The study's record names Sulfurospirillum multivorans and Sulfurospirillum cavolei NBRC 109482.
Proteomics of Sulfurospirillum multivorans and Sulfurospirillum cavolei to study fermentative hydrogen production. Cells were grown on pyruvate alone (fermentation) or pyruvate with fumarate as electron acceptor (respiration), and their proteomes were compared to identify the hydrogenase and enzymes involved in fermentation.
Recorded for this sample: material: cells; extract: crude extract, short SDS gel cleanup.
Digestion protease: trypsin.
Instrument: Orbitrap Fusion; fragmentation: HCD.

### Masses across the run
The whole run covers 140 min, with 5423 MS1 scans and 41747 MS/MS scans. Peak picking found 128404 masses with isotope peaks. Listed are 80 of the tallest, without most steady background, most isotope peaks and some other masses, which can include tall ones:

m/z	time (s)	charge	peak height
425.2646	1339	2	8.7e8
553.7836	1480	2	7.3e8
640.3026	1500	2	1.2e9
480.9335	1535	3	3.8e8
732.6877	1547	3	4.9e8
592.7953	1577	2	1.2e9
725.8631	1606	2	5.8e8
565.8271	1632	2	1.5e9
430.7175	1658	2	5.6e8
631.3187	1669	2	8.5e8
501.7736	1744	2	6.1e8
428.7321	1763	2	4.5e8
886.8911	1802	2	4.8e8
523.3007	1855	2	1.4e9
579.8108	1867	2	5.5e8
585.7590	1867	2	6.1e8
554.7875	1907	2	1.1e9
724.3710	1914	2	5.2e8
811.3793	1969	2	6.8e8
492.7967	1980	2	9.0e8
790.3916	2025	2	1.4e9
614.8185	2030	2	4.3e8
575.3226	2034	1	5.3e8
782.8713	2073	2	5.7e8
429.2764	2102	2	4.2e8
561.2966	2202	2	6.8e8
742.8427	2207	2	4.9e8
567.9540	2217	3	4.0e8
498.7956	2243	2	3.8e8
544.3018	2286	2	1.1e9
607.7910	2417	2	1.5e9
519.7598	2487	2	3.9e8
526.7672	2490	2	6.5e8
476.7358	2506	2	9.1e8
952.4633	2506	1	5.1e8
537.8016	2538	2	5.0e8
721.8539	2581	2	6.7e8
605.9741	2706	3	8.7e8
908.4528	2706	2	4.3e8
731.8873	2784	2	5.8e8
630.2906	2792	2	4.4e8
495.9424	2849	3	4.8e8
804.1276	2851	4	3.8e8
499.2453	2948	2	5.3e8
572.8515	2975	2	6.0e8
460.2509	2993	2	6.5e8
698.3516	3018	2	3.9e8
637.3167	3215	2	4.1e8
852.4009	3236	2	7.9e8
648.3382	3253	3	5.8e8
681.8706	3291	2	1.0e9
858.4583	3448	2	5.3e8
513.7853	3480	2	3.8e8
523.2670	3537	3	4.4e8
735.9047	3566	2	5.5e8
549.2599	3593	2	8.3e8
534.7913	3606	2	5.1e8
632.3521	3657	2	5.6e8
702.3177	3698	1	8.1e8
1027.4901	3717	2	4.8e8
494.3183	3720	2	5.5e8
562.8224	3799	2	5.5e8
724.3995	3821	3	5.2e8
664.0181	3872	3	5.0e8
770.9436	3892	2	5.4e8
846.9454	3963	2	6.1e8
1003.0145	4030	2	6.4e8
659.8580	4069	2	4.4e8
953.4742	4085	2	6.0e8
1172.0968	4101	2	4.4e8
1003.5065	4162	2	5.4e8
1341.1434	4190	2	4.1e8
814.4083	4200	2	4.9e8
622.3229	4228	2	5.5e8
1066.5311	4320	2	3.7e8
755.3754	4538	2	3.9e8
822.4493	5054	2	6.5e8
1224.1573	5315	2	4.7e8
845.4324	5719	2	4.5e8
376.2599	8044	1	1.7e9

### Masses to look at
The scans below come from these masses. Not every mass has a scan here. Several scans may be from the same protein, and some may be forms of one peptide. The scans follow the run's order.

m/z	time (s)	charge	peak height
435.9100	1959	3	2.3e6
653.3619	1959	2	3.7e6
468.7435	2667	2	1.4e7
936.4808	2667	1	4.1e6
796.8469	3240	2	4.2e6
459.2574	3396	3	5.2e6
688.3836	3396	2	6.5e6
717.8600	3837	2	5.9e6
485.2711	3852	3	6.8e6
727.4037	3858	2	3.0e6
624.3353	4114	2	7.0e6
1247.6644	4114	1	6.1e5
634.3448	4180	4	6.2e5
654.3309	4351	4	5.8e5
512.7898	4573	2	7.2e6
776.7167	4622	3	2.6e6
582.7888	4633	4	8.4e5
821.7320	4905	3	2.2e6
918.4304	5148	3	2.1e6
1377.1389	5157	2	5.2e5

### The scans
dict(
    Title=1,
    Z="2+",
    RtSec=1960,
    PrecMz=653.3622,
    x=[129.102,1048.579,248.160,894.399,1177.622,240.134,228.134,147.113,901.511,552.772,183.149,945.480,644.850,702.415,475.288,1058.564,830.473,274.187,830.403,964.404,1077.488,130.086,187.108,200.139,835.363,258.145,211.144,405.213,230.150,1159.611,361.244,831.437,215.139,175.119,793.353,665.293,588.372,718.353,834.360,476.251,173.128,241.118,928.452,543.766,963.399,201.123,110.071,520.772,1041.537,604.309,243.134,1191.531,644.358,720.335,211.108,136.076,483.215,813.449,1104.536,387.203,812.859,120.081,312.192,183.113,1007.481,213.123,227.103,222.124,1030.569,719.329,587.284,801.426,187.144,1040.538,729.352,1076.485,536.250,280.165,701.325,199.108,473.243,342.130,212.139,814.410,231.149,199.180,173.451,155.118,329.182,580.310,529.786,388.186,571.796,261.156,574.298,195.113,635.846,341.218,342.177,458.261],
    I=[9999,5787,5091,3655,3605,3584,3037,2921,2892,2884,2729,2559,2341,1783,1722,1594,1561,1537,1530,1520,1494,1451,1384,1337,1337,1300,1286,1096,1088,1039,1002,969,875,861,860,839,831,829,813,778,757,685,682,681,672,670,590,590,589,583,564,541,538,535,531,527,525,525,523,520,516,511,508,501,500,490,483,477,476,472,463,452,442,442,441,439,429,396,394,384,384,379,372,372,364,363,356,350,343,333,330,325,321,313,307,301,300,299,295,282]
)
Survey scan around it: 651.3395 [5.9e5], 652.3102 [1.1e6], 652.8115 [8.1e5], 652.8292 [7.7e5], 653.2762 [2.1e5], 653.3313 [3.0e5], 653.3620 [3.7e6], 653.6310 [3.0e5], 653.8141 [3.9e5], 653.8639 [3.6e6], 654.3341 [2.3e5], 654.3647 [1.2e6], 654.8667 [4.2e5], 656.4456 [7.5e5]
Ions assigned: [(120.081, "imm. F"), (129.102, "y1-H2O"), (130.086, "y1-NH3"), (147.113, "y1"), (187.144, "int. IT-CO"), (200.139, "int. NL-CO"), (215.139, "int. IT"), (228.134, "int. NL"), (230.150, "a2"), (240.134, "b2-H2O"), (241.118, "b2-NH3"), (248.160, "y2"), (258.145, "b2"), (329.182, "int. NIT"), (341.218, "int. LNI"), (342.177, "int. NLN"), (361.244, "y3"), (387.203, "b3-H2O"), (388.186, "b3-NH3"), (405.213, "b3"), (458.261, "y4-NH3"), (473.243, "b8++"), (475.288, "y4"), (476.251, "b4"), (529.786, "b9++"), (571.796, "b10-NH3++"), (580.310, "b10++"), (587.284, "b5-NH3"), (588.372, "y5"), (604.309, "b5"), (644.358, "parent-H2O++"), (644.850, "parent-NH3++"), (701.325, "b6-NH3"), (702.415, "y6"), (718.353, "b6"), (813.449, "y7-NH3"), (814.410, "b7-NH3"), (830.473, "y7"), (831.437, "b7"), (901.511, "y8"), (928.452, "b8-NH3"), (945.480, "b8"), (1030.569, "y9-H2O"), (1041.537, "b9-NH3"), (1048.579, "y9"), (1058.564, "b9"), (1159.611, "b10"), (1177.622, "y10")]
Putative peptide: KEFAQNLNITK
How sure: 99%

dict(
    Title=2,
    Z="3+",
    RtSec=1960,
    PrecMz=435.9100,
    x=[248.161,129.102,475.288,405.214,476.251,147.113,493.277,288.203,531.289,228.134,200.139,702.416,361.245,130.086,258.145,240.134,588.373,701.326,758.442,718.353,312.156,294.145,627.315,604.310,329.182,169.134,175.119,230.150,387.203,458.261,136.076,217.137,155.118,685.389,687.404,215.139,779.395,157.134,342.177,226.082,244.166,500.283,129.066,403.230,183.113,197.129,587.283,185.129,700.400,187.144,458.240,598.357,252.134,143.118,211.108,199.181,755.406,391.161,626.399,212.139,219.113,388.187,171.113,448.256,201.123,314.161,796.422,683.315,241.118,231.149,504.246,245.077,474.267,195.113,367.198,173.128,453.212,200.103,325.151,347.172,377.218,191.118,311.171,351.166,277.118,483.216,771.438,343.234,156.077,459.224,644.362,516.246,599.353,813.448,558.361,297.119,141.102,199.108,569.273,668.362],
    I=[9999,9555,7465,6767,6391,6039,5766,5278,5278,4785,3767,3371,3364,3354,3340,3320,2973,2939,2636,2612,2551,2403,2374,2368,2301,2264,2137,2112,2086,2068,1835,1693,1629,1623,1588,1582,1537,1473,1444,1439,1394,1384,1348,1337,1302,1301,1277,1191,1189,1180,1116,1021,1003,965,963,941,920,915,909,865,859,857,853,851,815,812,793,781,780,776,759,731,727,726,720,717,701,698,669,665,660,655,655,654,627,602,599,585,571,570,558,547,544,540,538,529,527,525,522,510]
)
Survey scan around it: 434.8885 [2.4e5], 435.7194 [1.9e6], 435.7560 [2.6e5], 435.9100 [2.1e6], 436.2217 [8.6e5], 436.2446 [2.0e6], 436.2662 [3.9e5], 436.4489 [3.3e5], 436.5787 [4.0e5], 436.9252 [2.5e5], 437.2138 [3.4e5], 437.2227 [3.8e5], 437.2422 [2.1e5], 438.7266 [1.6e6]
Same neutral mass as scan 1, at another charge and at about the same time. Shared peaks include scan 1's b5, b6, y1, y2, y3, y4, y5 and y6.
Ions assigned: [(129.102, "y1-H2O"), (130.086, "y1-NH3"), (147.113, "y1"), (187.144, "int. IT-CO"), (191.118, "int. FA-CO"), (197.129, "int. IT-H2O"), (200.103, "int. AQ"), (200.139, "int. NL-CO"), (215.139, "int. IT"), (219.113, "int. FA"), (228.134, "int. NL"), (230.150, "a2"), (240.134, "b2-H2O"), (241.118, "b2-NH3"), (248.161, "y2"), (258.145, "b2"), (277.118, "int. EF"), (294.145, "b5-NH3++"), (311.171, "int. NIT-H2O"), (329.182, "int. NIT"), (342.177, "int. NLN"), (343.234, "y3-H2O"), (347.172, "int. FAQ"), (351.166, "b6-NH3++"), (361.245, "y3"), (377.218, "a3"), (387.203, "b3-H2O"), (388.187, "b3-NH3"), (405.214, "b3"), (448.256, "a4"), (458.240, "b4-H2O"), (458.261, "y4-NH3"), (459.224, "b4-NH3"), (475.288, "y4"), (476.251, "b4"), (587.283, "b5-NH3"), (588.373, "y5"), (604.310, "b5"), (685.389, "y6-NH3"), (701.326, "b6-NH3"), (702.416, "y6"), (718.353, "b6"), (813.448, "y7-NH3")]
Putative peptide: KEFAQNLNITK
How sure: 99%

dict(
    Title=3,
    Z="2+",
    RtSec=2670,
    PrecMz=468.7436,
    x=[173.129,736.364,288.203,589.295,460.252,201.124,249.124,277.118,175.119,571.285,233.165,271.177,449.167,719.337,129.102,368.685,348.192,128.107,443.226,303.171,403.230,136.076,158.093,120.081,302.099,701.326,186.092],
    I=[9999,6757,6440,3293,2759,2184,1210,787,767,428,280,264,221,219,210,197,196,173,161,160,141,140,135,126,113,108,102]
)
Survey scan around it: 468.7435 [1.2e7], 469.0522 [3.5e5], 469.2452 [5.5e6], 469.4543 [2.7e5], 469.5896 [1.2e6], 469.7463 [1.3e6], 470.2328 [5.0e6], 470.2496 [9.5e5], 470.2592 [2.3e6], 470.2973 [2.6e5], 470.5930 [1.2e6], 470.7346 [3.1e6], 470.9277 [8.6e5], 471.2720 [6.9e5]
Ions assigned: [(120.081, "imm. F"), (158.093, "y1-NH3"), (173.129, "a2"), (175.119, "y1"), (201.124, "b2"), (249.124, "int. FE-CO"), (271.177, "y2-NH3"), (277.118, "int. FE"), (288.203, "y2"), (302.099, "int. EGD"), (348.192, "b3"), (368.685, "y6++"), (403.230, "y3"), (443.226, "y4-NH3"), (449.167, "int. FEGD"), (460.252, "y4"), (571.285, "y5-H2O"), (589.295, "y5"), (719.337, "y6-NH3"), (736.364, "y6")]
Putative peptide: SLFEGDLR
How sure: 99%

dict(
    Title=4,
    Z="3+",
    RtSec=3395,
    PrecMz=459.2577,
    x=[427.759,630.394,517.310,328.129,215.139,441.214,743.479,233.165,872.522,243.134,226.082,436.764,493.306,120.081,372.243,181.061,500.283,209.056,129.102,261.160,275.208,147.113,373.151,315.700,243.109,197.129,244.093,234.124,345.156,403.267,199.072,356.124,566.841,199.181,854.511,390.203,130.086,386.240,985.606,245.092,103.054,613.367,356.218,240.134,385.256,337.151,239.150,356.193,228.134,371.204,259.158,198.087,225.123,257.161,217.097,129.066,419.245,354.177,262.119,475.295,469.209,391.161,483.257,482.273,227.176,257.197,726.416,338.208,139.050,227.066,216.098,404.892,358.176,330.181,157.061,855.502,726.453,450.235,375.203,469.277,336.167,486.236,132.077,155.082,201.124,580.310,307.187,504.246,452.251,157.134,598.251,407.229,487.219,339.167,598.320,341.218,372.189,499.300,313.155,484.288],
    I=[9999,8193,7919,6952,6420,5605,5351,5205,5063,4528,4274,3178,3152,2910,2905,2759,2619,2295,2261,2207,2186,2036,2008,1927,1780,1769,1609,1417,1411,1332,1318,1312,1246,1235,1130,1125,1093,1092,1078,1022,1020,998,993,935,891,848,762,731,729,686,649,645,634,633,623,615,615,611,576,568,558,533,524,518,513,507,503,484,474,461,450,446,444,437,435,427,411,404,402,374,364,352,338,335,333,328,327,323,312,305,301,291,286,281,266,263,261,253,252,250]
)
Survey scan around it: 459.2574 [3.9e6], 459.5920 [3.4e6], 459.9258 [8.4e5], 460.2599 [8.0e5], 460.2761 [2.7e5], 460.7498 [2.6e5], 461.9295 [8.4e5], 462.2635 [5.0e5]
Ions assigned: [(120.081, "imm. F"), (129.102, "y1-H2O"), (130.086, "y1-NH3"), (147.113, "y1"), (199.181, "int. LL-CO"), (215.139, "int. LE-CO"), (216.098, "a2"), (225.123, "int. LE-H2O"), (226.082, "b2-H2O"), (227.066, "b2-NH3"), (227.176, "int. LL"), (228.134, "int. LN"), (233.165, "int. FL-CO"), (234.124, "int. NF-CO"), (243.109, "int. NQ"), (243.134, "int. LE"), (244.093, "b2"), (257.161, "int. QK"), (257.197, "y2-H2O"), (259.158, "y4++"), (261.160, "int. FL"), (262.119, "int. NF"), (275.208, "y2"), (307.187, "y5-NH3++"), (315.700, "y5++"), (338.208, "int. LEL-H2O"), (341.218, "int. LLN"), (356.193, "int. LNQ"), (356.218, "int. LEL"), (371.204, "int. NQK"), (372.243, "y6++"), (373.151, "b3-H2O"), (375.203, "int. NFL"), (385.256, "y3-H2O"), (386.240, "y3-NH3"), (390.203, "int. FLE"), (391.161, "b3"), (403.267, "y3"), (427.759, "y7-H2O++"), (436.764, "y7++"), (469.277, "int. LLNQ"), (484.288, "int. LNQK"), (486.236, "b4-H2O"), (487.219, "b4-NH3"), (493.306, "y8++"), (499.300, "y4-H2O"), (500.283, "y4-NH3"), (504.246, "b4"), (517.310, "y4"), (566.841, "y9++"), (613.367, "y5-NH3"), (630.394, "y5"), (726.453, "y6-NH3"), (743.479, "y6"), (854.511, "y7-H2O"), (855.502, "y7-NH3"), (872.522, "y7"), (985.606, "y8")]
Putative peptide: ENFLELLNQKK
How sure: 99%

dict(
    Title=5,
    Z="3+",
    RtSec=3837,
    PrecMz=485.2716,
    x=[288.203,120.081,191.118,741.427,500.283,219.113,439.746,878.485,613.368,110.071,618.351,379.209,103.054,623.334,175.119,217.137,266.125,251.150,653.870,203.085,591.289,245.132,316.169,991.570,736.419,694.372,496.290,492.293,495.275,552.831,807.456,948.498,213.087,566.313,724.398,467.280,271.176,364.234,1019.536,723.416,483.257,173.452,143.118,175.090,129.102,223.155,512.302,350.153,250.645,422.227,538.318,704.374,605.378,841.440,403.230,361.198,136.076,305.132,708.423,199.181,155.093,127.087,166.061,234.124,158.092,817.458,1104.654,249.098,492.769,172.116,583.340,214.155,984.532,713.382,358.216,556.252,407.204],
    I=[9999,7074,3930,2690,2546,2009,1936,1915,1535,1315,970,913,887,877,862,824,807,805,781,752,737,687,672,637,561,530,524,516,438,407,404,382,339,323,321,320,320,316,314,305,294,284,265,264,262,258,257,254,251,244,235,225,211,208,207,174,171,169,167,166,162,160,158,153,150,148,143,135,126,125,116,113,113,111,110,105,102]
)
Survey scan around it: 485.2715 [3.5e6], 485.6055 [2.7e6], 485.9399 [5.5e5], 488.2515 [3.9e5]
Ions assigned: [(110.071, "imm. H"), (120.081, "imm. F"), (158.092, "y1-NH3"), (175.090, "int. AM-CO"), (175.119, "y1"), (191.118, "a2"), (203.085, "int. AM"), (213.087, "int. PD"), (217.137, "int. ML-CO"), (219.113, "b2"), (223.155, "int. LH-CO"), (245.132, "int. ML"), (250.645, "y4++"), (251.150, "int. LH"), (266.125, "int. HQ"), (271.176, "y2-NH3"), (288.203, "y2"), (316.169, "int. AML"), (350.153, "b3"), (358.216, "int. MLL"), (364.234, "int. LLH"), (379.209, "int. LHQ"), (403.230, "y3"), (439.746, "y7++"), (483.257, "y4-NH3"), (492.293, "int. LLHQ"), (495.275, "int. MLLH"), (496.290, "y8++"), (500.283, "y4"), (552.831, "y9++"), (613.368, "y5"), (618.351, "y10++"), (653.870, "y11++"), (713.382, "b6"), (723.416, "y6-H2O"), (724.398, "y6-NH3"), (741.427, "y6"), (841.440, "b7"), (878.485, "y7"), (991.570, "y8"), (1104.654, "y9")]
Putative peptide: FAMLLHQIPDLR
How sure: 99%

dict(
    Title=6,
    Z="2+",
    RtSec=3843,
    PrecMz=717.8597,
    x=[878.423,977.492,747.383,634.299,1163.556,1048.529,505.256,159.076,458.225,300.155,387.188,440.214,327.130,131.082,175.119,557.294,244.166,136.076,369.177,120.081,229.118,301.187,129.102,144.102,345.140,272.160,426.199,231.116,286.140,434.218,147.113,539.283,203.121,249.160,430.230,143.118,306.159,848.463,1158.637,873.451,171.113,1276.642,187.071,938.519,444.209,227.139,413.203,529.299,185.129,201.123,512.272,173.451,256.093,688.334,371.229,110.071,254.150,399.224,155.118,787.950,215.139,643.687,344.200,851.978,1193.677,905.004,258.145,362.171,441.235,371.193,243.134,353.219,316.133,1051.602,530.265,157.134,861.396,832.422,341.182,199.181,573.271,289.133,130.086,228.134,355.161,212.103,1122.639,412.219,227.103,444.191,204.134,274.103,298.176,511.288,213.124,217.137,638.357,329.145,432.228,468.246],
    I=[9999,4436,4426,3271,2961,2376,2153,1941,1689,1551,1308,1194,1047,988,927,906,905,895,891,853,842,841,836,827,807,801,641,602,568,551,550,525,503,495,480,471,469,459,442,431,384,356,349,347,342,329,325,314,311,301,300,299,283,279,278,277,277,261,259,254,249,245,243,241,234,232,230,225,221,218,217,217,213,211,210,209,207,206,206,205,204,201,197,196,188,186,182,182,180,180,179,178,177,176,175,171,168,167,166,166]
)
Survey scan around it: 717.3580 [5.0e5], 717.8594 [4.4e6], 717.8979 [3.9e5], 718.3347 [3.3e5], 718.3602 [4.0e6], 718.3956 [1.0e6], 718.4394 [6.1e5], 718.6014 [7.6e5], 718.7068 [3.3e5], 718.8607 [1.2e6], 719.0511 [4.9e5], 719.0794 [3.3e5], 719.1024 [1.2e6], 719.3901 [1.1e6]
Ions assigned: [(131.082, "a2"), (143.118, "int. AV-CO"), (157.134, "int. AL-CO"), (159.076, "b2"), (171.113, "int. AV"), (175.119, "y1"), (185.129, "int. AL"), (187.071, "int. DA"), (201.123, "int. LD-CO"), (203.121, "int. VM-CO"), (215.139, "int. IE-CO"), (229.118, "int. LD"), (231.116, "int. VM"), (243.134, "int. IE"), (244.166, "a3"), (254.150, "b3-H2O"), (272.160, "b3"), (286.140, "int. DAV"), (289.133, "y2-NH3"), (300.155, "int. ALD"), (306.159, "y2"), (329.145, "int. EAQ"), (344.200, "int. VMI"), (369.177, "b4-H2O"), (371.193, "int. ALDA"), (387.188, "b4"), (399.224, "int. LDAV"), (430.230, "a5"), (434.218, "y3"), (440.214, "b5-H2O"), (458.225, "b5"), (505.256, "y4"), (529.299, "a6"), (539.283, "b6-H2O"), (557.294, "b6"), (573.271, "y10-H2O++"), (634.299, "y5"), (688.334, "b7"), (747.383, "y6"), (861.396, "y7-NH3"), (878.423, "y7"), (977.492, "y8"), (1048.529, "y9"), (1163.556, "y10"), (1276.642, "y11")]
Putative peptide: SALDAVMIEAQMR
How sure: 99%
Apparently also in the isolation window: TGFGEINLPAM(+15.99)QPGSSIMPGK/3 at m/z 716.69, with y1 147.113, y2 204.134, y3 301.187, y4 432.228, b8 832.422, y9 873.451

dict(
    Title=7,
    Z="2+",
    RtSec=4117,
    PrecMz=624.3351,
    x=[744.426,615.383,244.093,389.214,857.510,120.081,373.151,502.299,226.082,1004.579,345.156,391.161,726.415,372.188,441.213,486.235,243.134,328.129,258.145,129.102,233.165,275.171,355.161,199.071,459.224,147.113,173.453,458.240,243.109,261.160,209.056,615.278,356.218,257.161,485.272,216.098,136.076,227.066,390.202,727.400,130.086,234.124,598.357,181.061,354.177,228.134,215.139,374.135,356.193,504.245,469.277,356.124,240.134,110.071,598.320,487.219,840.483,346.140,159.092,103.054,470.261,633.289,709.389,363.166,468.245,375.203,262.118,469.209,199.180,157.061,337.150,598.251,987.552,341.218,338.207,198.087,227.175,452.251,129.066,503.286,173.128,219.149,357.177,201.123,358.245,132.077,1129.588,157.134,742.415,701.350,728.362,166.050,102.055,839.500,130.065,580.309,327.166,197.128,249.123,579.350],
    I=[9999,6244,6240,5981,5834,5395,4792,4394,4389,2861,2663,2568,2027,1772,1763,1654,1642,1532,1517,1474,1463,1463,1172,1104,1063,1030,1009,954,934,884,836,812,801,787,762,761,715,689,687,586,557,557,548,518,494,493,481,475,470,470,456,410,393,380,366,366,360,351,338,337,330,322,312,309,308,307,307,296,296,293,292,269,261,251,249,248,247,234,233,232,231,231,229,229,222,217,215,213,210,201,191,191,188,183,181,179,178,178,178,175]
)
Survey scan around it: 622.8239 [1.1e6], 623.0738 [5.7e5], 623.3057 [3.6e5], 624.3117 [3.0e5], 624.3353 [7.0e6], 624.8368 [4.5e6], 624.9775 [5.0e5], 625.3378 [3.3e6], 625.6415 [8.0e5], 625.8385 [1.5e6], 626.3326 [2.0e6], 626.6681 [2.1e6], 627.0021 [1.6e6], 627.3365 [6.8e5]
Compared with scan 4, this peptide measures about 128.10 Da lighter. The peaks in common include scan 4's b2, b3, b4 and y1. Shifted by that mass: scan 4's y3 to 275.171 (y2 here), y4 to 389.214 (y3 here), y5 to 502.299 (y4 here), y6 to 615.383 (y5 here), y7 to 744.426 (y6 here).
Ions assigned: [(102.055, "a1"), (120.081, "imm. F"), (129.102, "y1-H2O"), (130.086, "y1-NH3"), (147.113, "y1"), (199.180, "int. LL-CO"), (215.139, "int. LE-CO"), (216.098, "a2"), (226.082, "b2-H2O"), (227.066, "b2-NH3"), (227.175, "int. LL"), (228.134, "int. LN"), (233.165, "int. FL-CO"), (234.124, "int. NF-CO"), (243.109, "int. NQ"), (243.134, "int. LE"), (244.093, "b2"), (257.161, "y2-H2O"), (258.145, "y2-NH3"), (261.160, "int. FL"), (262.118, "int. NF"), (275.171, "y2"), (338.207, "int. LEL-H2O"), (341.218, "int. LLN"), (356.193, "int. LNQ"), (356.218, "int. LEL"), (363.166, "a3"), (372.188, "y3-NH3"), (373.151, "b3-H2O"), (374.135, "b3-NH3"), (375.203, "int. NFL"), (389.214, "y3"), (390.202, "int. FLE"), (391.161, "b3"), (469.277, "int. LLNQ"), (470.261, "int. ELLN"), (485.272, "y4-NH3"), (486.235, "b4-H2O"), (487.219, "b4-NH3"), (502.299, "y4"), (503.286, "int. FLEL"), (504.245, "b4"), (598.357, "y5-NH3"), (615.278, "b5-H2O"), (615.383, "y5"), (633.289, "b5"), (726.415, "y6-H2O"), (727.400, "y6-NH3"), (728.362, "b6-H2O"), (744.426, "y6"), (839.500, "y7-H2O"), (840.483, "y7-NH3"), (857.510, "y7"), (987.552, "y8-NH3"), (1004.579, "y8")]
Putative peptide: ENFLELLNQK
How sure: 99%

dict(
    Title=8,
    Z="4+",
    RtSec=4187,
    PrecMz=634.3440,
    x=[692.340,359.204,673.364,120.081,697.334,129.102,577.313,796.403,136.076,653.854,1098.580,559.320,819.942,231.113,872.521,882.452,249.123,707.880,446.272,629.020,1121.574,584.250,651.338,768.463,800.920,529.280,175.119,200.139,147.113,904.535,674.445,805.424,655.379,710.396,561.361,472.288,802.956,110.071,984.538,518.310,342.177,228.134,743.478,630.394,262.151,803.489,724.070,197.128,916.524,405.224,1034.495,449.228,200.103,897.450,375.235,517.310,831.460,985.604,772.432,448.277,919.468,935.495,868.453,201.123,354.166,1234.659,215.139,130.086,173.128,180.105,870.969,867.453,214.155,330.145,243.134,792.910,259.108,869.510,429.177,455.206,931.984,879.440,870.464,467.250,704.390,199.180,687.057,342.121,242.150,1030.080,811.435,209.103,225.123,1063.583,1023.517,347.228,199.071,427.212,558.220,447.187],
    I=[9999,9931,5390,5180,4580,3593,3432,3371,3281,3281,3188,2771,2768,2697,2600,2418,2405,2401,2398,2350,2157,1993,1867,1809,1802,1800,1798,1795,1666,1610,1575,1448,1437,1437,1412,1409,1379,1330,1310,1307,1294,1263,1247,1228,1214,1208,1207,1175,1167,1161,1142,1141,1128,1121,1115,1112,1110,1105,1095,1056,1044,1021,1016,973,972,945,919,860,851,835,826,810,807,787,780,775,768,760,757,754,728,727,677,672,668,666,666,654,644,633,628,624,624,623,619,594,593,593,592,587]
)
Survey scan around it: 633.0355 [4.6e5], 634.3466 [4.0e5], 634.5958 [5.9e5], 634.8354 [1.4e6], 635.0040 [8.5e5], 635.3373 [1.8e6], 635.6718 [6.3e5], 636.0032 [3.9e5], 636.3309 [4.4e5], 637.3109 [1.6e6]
Against scan 4, the neutral mass is about 1158.60 Da heavier. The peaks in common include that scan's y1, y4, y5, y6, y7 and y8.
Ions assigned: [(120.081, "imm. F"), (129.102, "y1-H2O"), (130.086, "y1-NH3"), (147.113, "y1"), (249.123, "a2"), (259.108, "b2-H2O"), (330.145, "b3-H2O"), (517.310, "y4"), (630.394, "y5"), (687.057, "y17+++"), (743.478, "y6"), (802.956, "y13++"), (872.521, "y7"), (916.524, "y15++"), (985.604, "y8"), (1030.080, "y17++"), (1121.574, "b19-H2O++")]
Putative peptide: EFAQNLNITKENFLELLNQKK
How sure: 90%

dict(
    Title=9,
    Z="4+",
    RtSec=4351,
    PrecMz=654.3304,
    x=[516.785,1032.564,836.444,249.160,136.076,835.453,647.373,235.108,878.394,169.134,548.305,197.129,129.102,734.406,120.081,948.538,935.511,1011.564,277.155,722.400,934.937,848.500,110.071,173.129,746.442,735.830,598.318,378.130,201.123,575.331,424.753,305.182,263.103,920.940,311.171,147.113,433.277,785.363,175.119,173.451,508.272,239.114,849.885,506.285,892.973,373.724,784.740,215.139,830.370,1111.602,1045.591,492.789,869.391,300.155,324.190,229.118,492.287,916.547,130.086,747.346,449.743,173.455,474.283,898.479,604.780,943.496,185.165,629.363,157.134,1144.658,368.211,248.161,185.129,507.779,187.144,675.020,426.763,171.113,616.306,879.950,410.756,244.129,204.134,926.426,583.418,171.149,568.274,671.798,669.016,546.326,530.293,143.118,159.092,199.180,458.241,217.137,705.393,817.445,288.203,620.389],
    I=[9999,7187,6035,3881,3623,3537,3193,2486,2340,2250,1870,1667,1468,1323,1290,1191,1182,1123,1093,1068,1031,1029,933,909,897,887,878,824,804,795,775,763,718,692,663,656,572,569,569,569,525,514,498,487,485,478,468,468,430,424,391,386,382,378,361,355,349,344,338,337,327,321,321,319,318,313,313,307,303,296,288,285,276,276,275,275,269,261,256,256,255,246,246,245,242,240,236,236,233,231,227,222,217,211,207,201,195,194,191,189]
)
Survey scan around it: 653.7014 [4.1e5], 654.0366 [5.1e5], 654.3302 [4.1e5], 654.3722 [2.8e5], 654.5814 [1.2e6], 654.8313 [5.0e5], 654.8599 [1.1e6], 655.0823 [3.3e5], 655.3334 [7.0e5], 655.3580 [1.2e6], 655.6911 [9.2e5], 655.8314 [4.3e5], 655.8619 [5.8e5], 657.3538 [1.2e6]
Ions assigned: [(110.071, "imm. H"), (120.081, "imm. F"), (129.102, "y1-H2O"), (130.086, "y1-NH3"), (147.113, "y1"), (204.134, "y2"), (235.108, "a2"), (263.103, "b2"), (300.155, "int. EGL"), (305.182, "y3"), (324.190, "y6++"), (373.724, "y7++"), (378.130, "b3"), (433.277, "y4"), (530.293, "y5-H2O"), (548.305, "y5"), (629.363, "y6-H2O"), (647.373, "y6"), (671.798, "b11++"), (675.020, "y18+++"), (705.393, "y13++"), (735.830, "b12++"), (746.442, "y7"), (784.740, "y21+++"), (785.363, "b13++"), (830.370, "b7"), (849.885, "b14++"), (869.391, "b15-H2O++"), (878.394, "b15++"), (892.973, "y16++"), (916.547, "y9"), (926.426, "b16-NH3++"), (934.937, "b16++"), (943.496, "y17++"), (1045.591, "y10"), (1144.658, "y11")]
Putative peptide: DFDITHTPMFHQVEGLVVDKTGK
How sure: 99%
Apparently also in the isolation window: HKGILADLYITSTNALTK/3 at m/z 653.70, with y2 248.161, y5 546.326, b6 620.389, y7 734.406, y8 835.453, b8 848.500, y9 948.538, b9 1011.564, y10 1111.602

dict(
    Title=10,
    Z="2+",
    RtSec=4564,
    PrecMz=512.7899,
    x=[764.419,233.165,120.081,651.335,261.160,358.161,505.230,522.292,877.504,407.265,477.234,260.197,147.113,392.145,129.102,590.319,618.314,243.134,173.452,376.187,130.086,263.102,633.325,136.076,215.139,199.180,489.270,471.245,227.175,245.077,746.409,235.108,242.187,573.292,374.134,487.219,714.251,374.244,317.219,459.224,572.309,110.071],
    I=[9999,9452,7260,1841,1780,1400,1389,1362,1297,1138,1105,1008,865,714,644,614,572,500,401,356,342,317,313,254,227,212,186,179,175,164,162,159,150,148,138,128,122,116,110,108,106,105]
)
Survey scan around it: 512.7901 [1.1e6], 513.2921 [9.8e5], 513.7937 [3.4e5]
Ions assigned: [(120.081, "imm. F"), (129.102, "y1-H2O"), (130.086, "y1-NH3"), (147.113, "y1"), (199.180, "int. IL-CO"), (215.139, "int. LE-CO"), (227.175, "int. IL"), (233.165, "a2"), (235.108, "int. DF-CO"), (242.187, "y2-H2O"), (243.134, "int. LE"), (245.077, "int. ED"), (260.197, "y2"), (261.160, "b2"), (263.102, "int. DF"), (358.161, "int. LED"), (374.134, "int. EDF-H2O"), (374.244, "b3"), (376.187, "int. DFL"), (392.145, "int. EDF"), (407.265, "y3"), (471.245, "int. ILED"), (505.230, "int. LEDF"), (522.292, "y4"), (590.319, "a5"), (618.314, "b5"), (633.325, "y5-H2O"), (651.335, "y5"), (746.409, "y6-H2O"), (764.419, "y6"), (877.504, "y7")]
Putative peptide: FILEDFLK
How sure: 99%

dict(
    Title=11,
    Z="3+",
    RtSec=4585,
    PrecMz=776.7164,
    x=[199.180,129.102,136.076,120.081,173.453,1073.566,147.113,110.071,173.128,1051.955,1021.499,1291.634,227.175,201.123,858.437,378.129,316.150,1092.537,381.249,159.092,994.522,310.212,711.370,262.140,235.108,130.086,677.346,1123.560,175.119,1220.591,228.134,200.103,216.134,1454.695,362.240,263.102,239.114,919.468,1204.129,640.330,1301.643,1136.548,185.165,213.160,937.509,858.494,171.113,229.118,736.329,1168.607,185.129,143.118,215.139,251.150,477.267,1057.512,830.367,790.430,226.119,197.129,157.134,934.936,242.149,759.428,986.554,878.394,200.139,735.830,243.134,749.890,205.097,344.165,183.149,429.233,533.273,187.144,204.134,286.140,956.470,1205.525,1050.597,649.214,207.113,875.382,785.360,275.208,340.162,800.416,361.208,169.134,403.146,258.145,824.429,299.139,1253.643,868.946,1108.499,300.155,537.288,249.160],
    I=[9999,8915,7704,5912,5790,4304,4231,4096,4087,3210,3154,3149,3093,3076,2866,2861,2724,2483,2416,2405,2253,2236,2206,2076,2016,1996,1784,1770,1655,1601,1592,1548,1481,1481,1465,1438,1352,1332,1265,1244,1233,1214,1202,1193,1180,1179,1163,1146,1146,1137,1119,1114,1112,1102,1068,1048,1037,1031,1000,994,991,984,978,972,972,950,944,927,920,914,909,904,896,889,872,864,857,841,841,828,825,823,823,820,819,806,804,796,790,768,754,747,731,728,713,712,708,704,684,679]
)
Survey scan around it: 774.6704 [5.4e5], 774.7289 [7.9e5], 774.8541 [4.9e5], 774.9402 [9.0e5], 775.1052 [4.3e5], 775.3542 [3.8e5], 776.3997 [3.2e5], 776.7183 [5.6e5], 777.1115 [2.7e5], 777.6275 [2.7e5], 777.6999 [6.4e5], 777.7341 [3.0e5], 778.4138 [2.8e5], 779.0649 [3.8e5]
Compared with scan 9, the neutral mass is about 286.17 Da lighter. The peaks in common include scan 9's b2, b3, b7, b12++, b13++, b15++, b16++ and y1. Moved by the same mass, divided by the ion's charge: that scan's y5 to 262.140 (y2 here), y6 to 361.208 (y3 here), y10 to 759.428 (y7 here), y11 to 858.494 (y8 here), y16++ to 749.890 (y13++ here).
Ions assigned: [(110.071, "imm. H"), (120.081, "imm. F"), (129.102, "y1-H2O"), (130.086, "y1-NH3"), (147.113, "y1"), (235.108, "a2"), (262.140, "y2"), (263.102, "b2"), (286.140, "int. VEG"), (300.155, "int. EGL"), (340.162, "int. THT"), (361.208, "y3"), (378.129, "b3"), (735.830, "b12++"), (736.329, "b12++ 13C"), (749.890, "y13++"), (759.428, "y7"), (785.360, "b13++"), (800.416, "y14++"), (830.367, "b7"), (858.494, "y8"), (868.946, "y15++"), (878.394, "b15++"), (919.468, "y16++"), (934.936, "b16++"), (986.554, "y9"), (1205.525, "b10"), (1253.643, "y11-NH3")]
Putative peptide: DFDITHTPMFHQVEGLVVDK
How sure: 99%

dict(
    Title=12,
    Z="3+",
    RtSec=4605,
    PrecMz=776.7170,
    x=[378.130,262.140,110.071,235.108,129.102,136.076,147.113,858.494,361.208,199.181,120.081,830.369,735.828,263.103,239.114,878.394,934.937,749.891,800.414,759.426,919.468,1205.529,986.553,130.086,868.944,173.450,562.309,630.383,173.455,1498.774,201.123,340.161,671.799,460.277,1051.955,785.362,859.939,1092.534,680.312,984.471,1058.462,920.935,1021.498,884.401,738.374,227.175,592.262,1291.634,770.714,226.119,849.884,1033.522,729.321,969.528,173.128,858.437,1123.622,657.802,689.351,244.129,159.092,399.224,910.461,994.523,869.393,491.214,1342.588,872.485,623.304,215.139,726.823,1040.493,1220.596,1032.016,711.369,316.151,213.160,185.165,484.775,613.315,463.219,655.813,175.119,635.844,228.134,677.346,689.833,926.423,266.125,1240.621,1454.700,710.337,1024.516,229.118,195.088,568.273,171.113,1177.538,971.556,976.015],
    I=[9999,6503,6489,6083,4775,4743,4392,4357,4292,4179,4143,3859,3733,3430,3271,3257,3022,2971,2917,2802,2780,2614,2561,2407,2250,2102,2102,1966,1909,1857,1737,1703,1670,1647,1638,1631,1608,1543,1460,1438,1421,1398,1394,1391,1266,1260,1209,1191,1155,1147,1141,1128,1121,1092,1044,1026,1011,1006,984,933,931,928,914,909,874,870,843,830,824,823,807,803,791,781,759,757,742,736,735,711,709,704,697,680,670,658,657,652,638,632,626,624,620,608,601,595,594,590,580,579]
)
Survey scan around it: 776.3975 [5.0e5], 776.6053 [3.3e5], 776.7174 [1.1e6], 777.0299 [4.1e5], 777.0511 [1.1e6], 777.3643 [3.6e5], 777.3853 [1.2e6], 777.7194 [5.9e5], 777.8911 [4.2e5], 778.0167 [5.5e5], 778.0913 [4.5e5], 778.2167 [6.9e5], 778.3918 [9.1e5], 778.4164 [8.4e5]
Same precursor as scan 11 and at about the same time. The peaks in common include scan 11's y3, y7, y8, y9, y13++, y14++, y15++ and y16++.
Ions assigned: [(110.071, "imm. H"), (120.081, "imm. F"), (129.102, "y1-H2O"), (130.086, "y1-NH3"), (147.113, "y1"), (171.113, "int. GL"), (185.165, "int. LV-CO"), (201.123, "int. DI-CO"), (213.160, "int. LV"), (215.139, "int. IT"), (228.134, "int. QV"), (229.118, "int. DI"), (235.108, "a2"), (239.114, "int. TH"), (244.129, "y2-H2O"), (262.140, "y2"), (263.103, "b2"), (266.125, "int. HQ"), (340.161, "int. THT"), (361.208, "y3"), (378.130, "b3"), (399.224, "int. VEGL"), (460.277, "y4"), (463.219, "a4"), (484.775, "y9-H2O++"), (491.214, "b4"), (562.309, "y10++"), (592.262, "b5"), (630.383, "y6"), (635.844, "y11++"), (671.799, "b11++"), (689.351, "y18+++"), (726.823, "b12-H2O++"), (729.321, "b6"), (735.828, "b12++"), (738.374, "y19+++"), (749.891, "y13++"), (759.426, "y7"), (770.714, "parent-H2O+++"), (785.362, "b13++"), (800.414, "y14++"), (830.369, "b7"), (849.884, "b14++"), (858.494, "y8"), (859.939, "y15-H2O++"), (868.944, "y15++"), (869.393, "b15-H2O++"), (878.394, "b15++"), (910.461, "y16-H2O++"), (919.468, "y16++"), (926.423, "b16-NH3++"), (934.937, "b16++"), (969.528, "y9-NH3"), (976.015, "y17++"), (984.471, "b17++"), (986.553, "y9"), (1024.516, "y18-H2O++"), (1033.522, "y18++"), (1058.462, "b9"), (1123.622, "y10"), (1177.538, "a10"), (1205.529, "b10"), (1342.588, "b11"), (1498.774, "y13")]
Putative peptide: DFDITHTPMFHQVEGLVVDK
How sure: 99%

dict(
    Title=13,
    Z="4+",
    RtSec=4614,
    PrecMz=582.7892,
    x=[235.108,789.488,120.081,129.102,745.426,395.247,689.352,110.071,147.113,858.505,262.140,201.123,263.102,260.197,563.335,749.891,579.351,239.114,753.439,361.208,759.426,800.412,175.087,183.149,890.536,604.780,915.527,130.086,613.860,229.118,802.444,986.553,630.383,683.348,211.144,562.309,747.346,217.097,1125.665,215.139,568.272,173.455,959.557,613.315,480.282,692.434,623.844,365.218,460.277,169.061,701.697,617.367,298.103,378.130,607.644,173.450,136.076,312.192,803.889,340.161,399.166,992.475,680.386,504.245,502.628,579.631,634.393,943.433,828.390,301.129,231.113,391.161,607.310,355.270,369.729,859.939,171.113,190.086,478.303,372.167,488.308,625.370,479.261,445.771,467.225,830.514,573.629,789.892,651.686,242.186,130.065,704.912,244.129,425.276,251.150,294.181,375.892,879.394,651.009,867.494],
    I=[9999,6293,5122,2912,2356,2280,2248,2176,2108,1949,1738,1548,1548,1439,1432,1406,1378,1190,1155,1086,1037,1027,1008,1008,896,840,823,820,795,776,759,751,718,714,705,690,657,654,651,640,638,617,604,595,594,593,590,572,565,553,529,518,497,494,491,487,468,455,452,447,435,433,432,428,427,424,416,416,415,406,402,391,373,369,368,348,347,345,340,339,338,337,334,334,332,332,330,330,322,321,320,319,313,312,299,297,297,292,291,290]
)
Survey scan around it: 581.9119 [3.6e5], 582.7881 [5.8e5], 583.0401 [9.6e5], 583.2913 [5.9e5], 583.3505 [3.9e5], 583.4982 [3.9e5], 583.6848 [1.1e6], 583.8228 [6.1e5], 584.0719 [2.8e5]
Same neutral mass as scan 11, in a different charge state and at about the same time. Shared peaks include scan 11's b3, y1, y2, y3, y7, y9, y13++ and y14++.
Ions assigned: [(110.071, "imm. H"), (120.081, "imm. F"), (129.102, "y1-H2O"), (130.086, "y1-NH3"), (147.113, "y1"), (171.113, "int. GL"), (201.123, "int. DI-CO"), (215.139, "int. IT"), (229.118, "int. DI"), (235.108, "a2"), (239.114, "int. TH"), (244.129, "y2-H2O"), (262.140, "y2"), (263.102, "b2"), (340.161, "int. THT"), (361.208, "y3"), (378.130, "b3"), (460.277, "y4"), (467.225, "int. DITH"), (562.309, "y10++"), (579.631, "y15+++"), (613.315, "y16+++"), (630.383, "y6"), (651.009, "y17+++"), (689.352, "y18+++"), (749.891, "y13++"), (759.426, "y7"), (800.412, "y14++"), (859.939, "y15-H2O++"), (986.553, "y9")]
Putative peptide: DFDITHTPMFHQVEGLVVDK
How sure: 99%

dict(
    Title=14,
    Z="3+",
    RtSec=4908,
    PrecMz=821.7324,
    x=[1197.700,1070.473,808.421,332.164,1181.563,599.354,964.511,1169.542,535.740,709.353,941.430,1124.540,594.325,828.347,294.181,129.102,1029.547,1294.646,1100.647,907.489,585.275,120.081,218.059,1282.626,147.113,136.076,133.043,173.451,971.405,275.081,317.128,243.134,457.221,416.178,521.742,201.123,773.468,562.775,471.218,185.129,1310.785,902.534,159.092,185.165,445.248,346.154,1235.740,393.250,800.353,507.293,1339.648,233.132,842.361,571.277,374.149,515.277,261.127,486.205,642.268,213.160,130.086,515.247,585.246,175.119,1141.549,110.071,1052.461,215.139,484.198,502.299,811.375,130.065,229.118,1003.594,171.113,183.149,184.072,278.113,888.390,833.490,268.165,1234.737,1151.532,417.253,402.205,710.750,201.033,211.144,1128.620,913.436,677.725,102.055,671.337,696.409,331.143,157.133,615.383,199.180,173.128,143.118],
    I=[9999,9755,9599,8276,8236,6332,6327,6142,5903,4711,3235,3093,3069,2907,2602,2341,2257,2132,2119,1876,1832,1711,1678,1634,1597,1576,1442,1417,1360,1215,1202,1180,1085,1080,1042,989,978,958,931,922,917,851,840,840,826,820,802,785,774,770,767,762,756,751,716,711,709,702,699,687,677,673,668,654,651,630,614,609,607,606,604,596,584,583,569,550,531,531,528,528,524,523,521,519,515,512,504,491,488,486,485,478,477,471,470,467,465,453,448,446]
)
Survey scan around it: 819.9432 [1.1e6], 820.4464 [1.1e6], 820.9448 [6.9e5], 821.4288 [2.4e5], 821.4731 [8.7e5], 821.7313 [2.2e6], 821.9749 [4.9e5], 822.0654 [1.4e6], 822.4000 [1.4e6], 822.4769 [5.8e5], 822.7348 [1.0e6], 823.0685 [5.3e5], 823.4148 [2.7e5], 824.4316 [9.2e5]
Ions assigned: [(102.055, "imm. E"), (110.071, "imm. H"), (120.081, "imm. F"), (129.102, "y1-H2O"), (130.086, "y1-NH3"), (133.043, "imm. C(cam)"), (143.118, "int. LG-CO"), (147.113, "y1"), (159.092, "imm. W"), (171.113, "int. LG"), (185.165, "int. VL-CO"), (201.123, "int. EV-CO"), (213.160, "int. VL"), (215.139, "int. LE-CO"), (218.059, "int. GC(+57.02)"), (229.118, "int. EV"), (243.134, "int. LE"), (275.081, "int. GC(+57.02)G"), (294.181, "y2"), (317.128, "int. C(+57.02)GV"), (331.143, "int. LGC(+57.02)"), (374.149, "int. GC(+57.02)GV"), (393.250, "y3"), (416.178, "int. VDSN"), (445.248, "y8-H2O++"), (471.218, "b8++"), (484.198, "b4"), (507.293, "y4"), (535.740, "b9++"), (562.775, "y10++"), (585.246, "b5"), (585.275, "b10++"), (594.325, "y5"), (642.268, "b6"), (709.353, "y6"), (800.353, "a7"), (808.421, "y7"), (828.347, "b7"), (907.489, "y8"), (913.436, "a8"), (941.430, "b8"), (964.511, "y9"), (1052.461, "b9-H2O"), (1070.473, "b9"), (1124.540, "y10"), (1141.549, "a10"), (1151.532, "b10-H2O"), (1169.542, "b10"), (1181.563, "y11"), (1282.626, "b11"), (1294.646, "y12"), (1339.648, "b12")]
Putative peptide: VC(+57.02)SHTGWLEVLGC(+57.02)GVVDSNVFK
How sure: 99%

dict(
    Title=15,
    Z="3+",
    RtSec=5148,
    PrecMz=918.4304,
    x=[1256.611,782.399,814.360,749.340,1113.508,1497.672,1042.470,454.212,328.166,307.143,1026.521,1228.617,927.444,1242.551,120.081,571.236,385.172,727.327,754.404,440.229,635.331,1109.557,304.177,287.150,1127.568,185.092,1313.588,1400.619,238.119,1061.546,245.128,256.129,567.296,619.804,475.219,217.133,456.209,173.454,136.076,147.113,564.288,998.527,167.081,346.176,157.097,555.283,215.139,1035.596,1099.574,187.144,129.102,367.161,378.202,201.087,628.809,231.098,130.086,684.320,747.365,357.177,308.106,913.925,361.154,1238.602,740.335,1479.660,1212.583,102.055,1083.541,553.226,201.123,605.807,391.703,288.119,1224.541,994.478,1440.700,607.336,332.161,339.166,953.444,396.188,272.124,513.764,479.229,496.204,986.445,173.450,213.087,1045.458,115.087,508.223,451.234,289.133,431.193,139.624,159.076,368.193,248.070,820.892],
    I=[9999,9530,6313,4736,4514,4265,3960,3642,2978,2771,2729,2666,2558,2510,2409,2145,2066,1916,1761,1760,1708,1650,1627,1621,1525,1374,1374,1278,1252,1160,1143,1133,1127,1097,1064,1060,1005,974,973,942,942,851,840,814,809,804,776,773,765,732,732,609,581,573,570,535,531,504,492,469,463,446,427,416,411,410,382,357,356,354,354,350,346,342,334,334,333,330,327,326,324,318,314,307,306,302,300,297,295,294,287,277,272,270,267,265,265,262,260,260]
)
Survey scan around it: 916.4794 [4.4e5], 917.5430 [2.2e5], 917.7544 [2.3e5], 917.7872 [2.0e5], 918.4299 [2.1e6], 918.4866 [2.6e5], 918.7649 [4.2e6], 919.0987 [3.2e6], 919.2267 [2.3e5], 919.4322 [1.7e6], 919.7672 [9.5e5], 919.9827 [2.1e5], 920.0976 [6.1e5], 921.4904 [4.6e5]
Ions assigned: [(102.055, "imm. E"), (120.081, "imm. F"), (129.102, "y1-H2O"), (130.086, "y1-NH3"), (147.113, "y1"), (157.097, "int. PS-CO"), (159.076, "int. SA"), (167.081, "int. PS-H2O"), (185.092, "int. PS"), (201.087, "int. AE"), (201.123, "int. IS"), (213.087, "int. TE-H2O"), (217.133, "int. FP-CO"), (231.098, "int. TE"), (238.119, "int. PSA-H2O"), (245.128, "int. FP"), (248.070, "int. SC(+57.02)"), (256.129, "int. PSA"), (272.124, "int. AEA"), (287.150, "b2-NH3"), (288.119, "int. SAE"), (289.133, "y2-H2O"), (304.177, "b2"), (307.143, "y2"), (308.106, "int. FC(+57.02)"), (328.166, "int. PFT-H2O"), (332.161, "int. PSF"), (346.176, "int. PFT"), (361.154, "int. ISC(+57.02)"), (385.172, "int. EPSA"), (391.703, "b6++"), (440.229, "b7++"), (454.212, "y3"), (456.209, "int. PSAEA"), (475.219, "int. PFTE"), (479.229, "int. PSFF"), (508.223, "int. SC(+57.02)IF"), (513.764, "b8++"), (555.283, "b9-H2O++"), (564.288, "b9++"), (567.296, "y4"), (571.236, "int. PSAEAD"), (607.336, "a5"), (619.804, "b10-H2O++"), (628.809, "b10++"), (635.331, "b5"), (727.327, "y5"), (740.335, "y13-H2O++"), (747.365, "b13-H2O++"), (749.340, "y13++"), (754.404, "a6"), (782.399, "b6"), (814.360, "y6"), (820.892, "b14++"), (913.925, "b16++"), (927.444, "y7"), (986.445, "y17++"), (998.527, "a8"), (1026.521, "b8"), (1042.470, "y8"), (1099.574, "a9"), (1109.557, "b9-H2O"), (1113.508, "y9"), (1127.568, "b9"), (1224.541, "y10-H2O"), (1228.617, "a10"), (1238.602, "b10-H2O"), (1242.551, "y10"), (1256.611, "b10"), (1313.588, "y11"), (1400.619, "y12"), (1440.700, "b12"), (1479.660, "y13-H2O"), (1497.672, "y13")]
Putative peptide: FRPSFFPFTEPSAEADISC(+57.02)IFC(+57.02)K
How sure: 99%

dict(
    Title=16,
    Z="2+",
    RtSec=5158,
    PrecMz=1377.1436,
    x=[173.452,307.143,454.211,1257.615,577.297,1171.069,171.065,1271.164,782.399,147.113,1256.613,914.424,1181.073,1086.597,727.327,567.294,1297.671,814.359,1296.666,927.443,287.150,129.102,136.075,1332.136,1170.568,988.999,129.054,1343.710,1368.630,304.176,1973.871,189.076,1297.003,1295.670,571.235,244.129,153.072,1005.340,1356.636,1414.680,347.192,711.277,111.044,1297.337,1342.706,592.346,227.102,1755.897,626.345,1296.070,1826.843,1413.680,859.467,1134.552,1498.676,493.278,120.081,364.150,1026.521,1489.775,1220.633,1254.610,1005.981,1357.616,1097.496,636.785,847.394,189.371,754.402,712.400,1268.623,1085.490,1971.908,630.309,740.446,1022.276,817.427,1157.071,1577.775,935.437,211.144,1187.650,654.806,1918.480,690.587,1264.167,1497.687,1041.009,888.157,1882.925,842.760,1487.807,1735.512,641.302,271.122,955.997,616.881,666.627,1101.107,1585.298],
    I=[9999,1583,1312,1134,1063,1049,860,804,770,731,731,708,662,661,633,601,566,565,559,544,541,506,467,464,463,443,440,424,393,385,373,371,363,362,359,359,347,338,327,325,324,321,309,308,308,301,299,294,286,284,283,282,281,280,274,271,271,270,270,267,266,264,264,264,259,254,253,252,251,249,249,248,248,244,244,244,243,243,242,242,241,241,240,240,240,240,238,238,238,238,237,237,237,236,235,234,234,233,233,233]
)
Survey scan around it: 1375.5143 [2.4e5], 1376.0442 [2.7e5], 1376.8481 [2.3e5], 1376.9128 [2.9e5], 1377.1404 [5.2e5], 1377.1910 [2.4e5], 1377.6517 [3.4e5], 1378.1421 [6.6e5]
The same neutral mass as scan 15, in a different charge state and at about the same time. Recurring here: scan 15's y1, y2, y3, y4, y5, y6, y7 and y13.
Ions assigned: [(120.081, "imm. F"), (129.102, "y1-H2O"), (147.113, "y1"), (287.150, "b2-NH3"), (304.176, "b2"), (307.143, "y2"), (454.211, "y3"), (567.294, "y4"), (571.235, "int. PSAEAD"), (727.327, "y5"), (754.402, "a6"), (782.399, "b6"), (814.359, "y6"), (927.443, "y7"), (1026.521, "b8"), (1085.490, "b19-NH3++"), (1256.613, "b10"), (1368.630, "parent-NH3++"), (1497.687, "y13"), (1826.843, "b16")]
Putative peptide: FRPSFFPFTEPSAEADISC(+57.02)IFC(+57.02)K
How sure: 99%

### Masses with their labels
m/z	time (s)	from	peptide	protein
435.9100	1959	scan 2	KEFAQNLNITK	pheS
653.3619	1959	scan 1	KEFAQNLNITK	pheS
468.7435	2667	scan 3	SLFEGDLR	pheS
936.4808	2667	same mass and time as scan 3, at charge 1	SLFEGDLR	pheS
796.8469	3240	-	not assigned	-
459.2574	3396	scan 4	ENFLELLNQKK	pheS
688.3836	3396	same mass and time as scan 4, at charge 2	ENFLELLNQKK	pheS
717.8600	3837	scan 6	SALDAVMIEAQMR	pheS
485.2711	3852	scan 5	FAMLLHQIPDLR	pheS
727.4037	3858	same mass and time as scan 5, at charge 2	FAMLLHQIPDLR	pheS
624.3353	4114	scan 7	ENFLELLNQK	pheS
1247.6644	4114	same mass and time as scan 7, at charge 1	ENFLELLNQK	pheS
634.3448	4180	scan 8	EFAQNLNITKENFLELLNQKK	pheS
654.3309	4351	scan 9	DFDITHTPMFHQVEGLVVDKTGK	pheS
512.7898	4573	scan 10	FILEDFLK	pheS
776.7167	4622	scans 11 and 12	DFDITHTPMFHQVEGLVVDK	pheS
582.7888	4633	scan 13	DFDITHTPMFHQVEGLVVDK	pheS
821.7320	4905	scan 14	VC(+57.02)SHTGWLEVLGC(+57.02)GVVDSNVFK	pheS
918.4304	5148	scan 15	FRPSFFPFTEPSAEADISC(+57.02)IFC(+57.02)K	pheS
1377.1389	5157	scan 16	FRPSFFPFTEPSAEADISC(+57.02)IFC(+57.02)K	pheS

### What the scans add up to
- Scans 1, 2, 3, 4, 5, 6, 7, 8, 9, 10, 11, 12, 13, 14, 15 and 16: 12 peptides of Phenylalanine--tRNA ligase alpha subunit (pheS, A0AA86ALN1). These scans cover residues 47-81, 190-212, 220-227, 237-259, 265-286 and 305-324 of its 330 residues.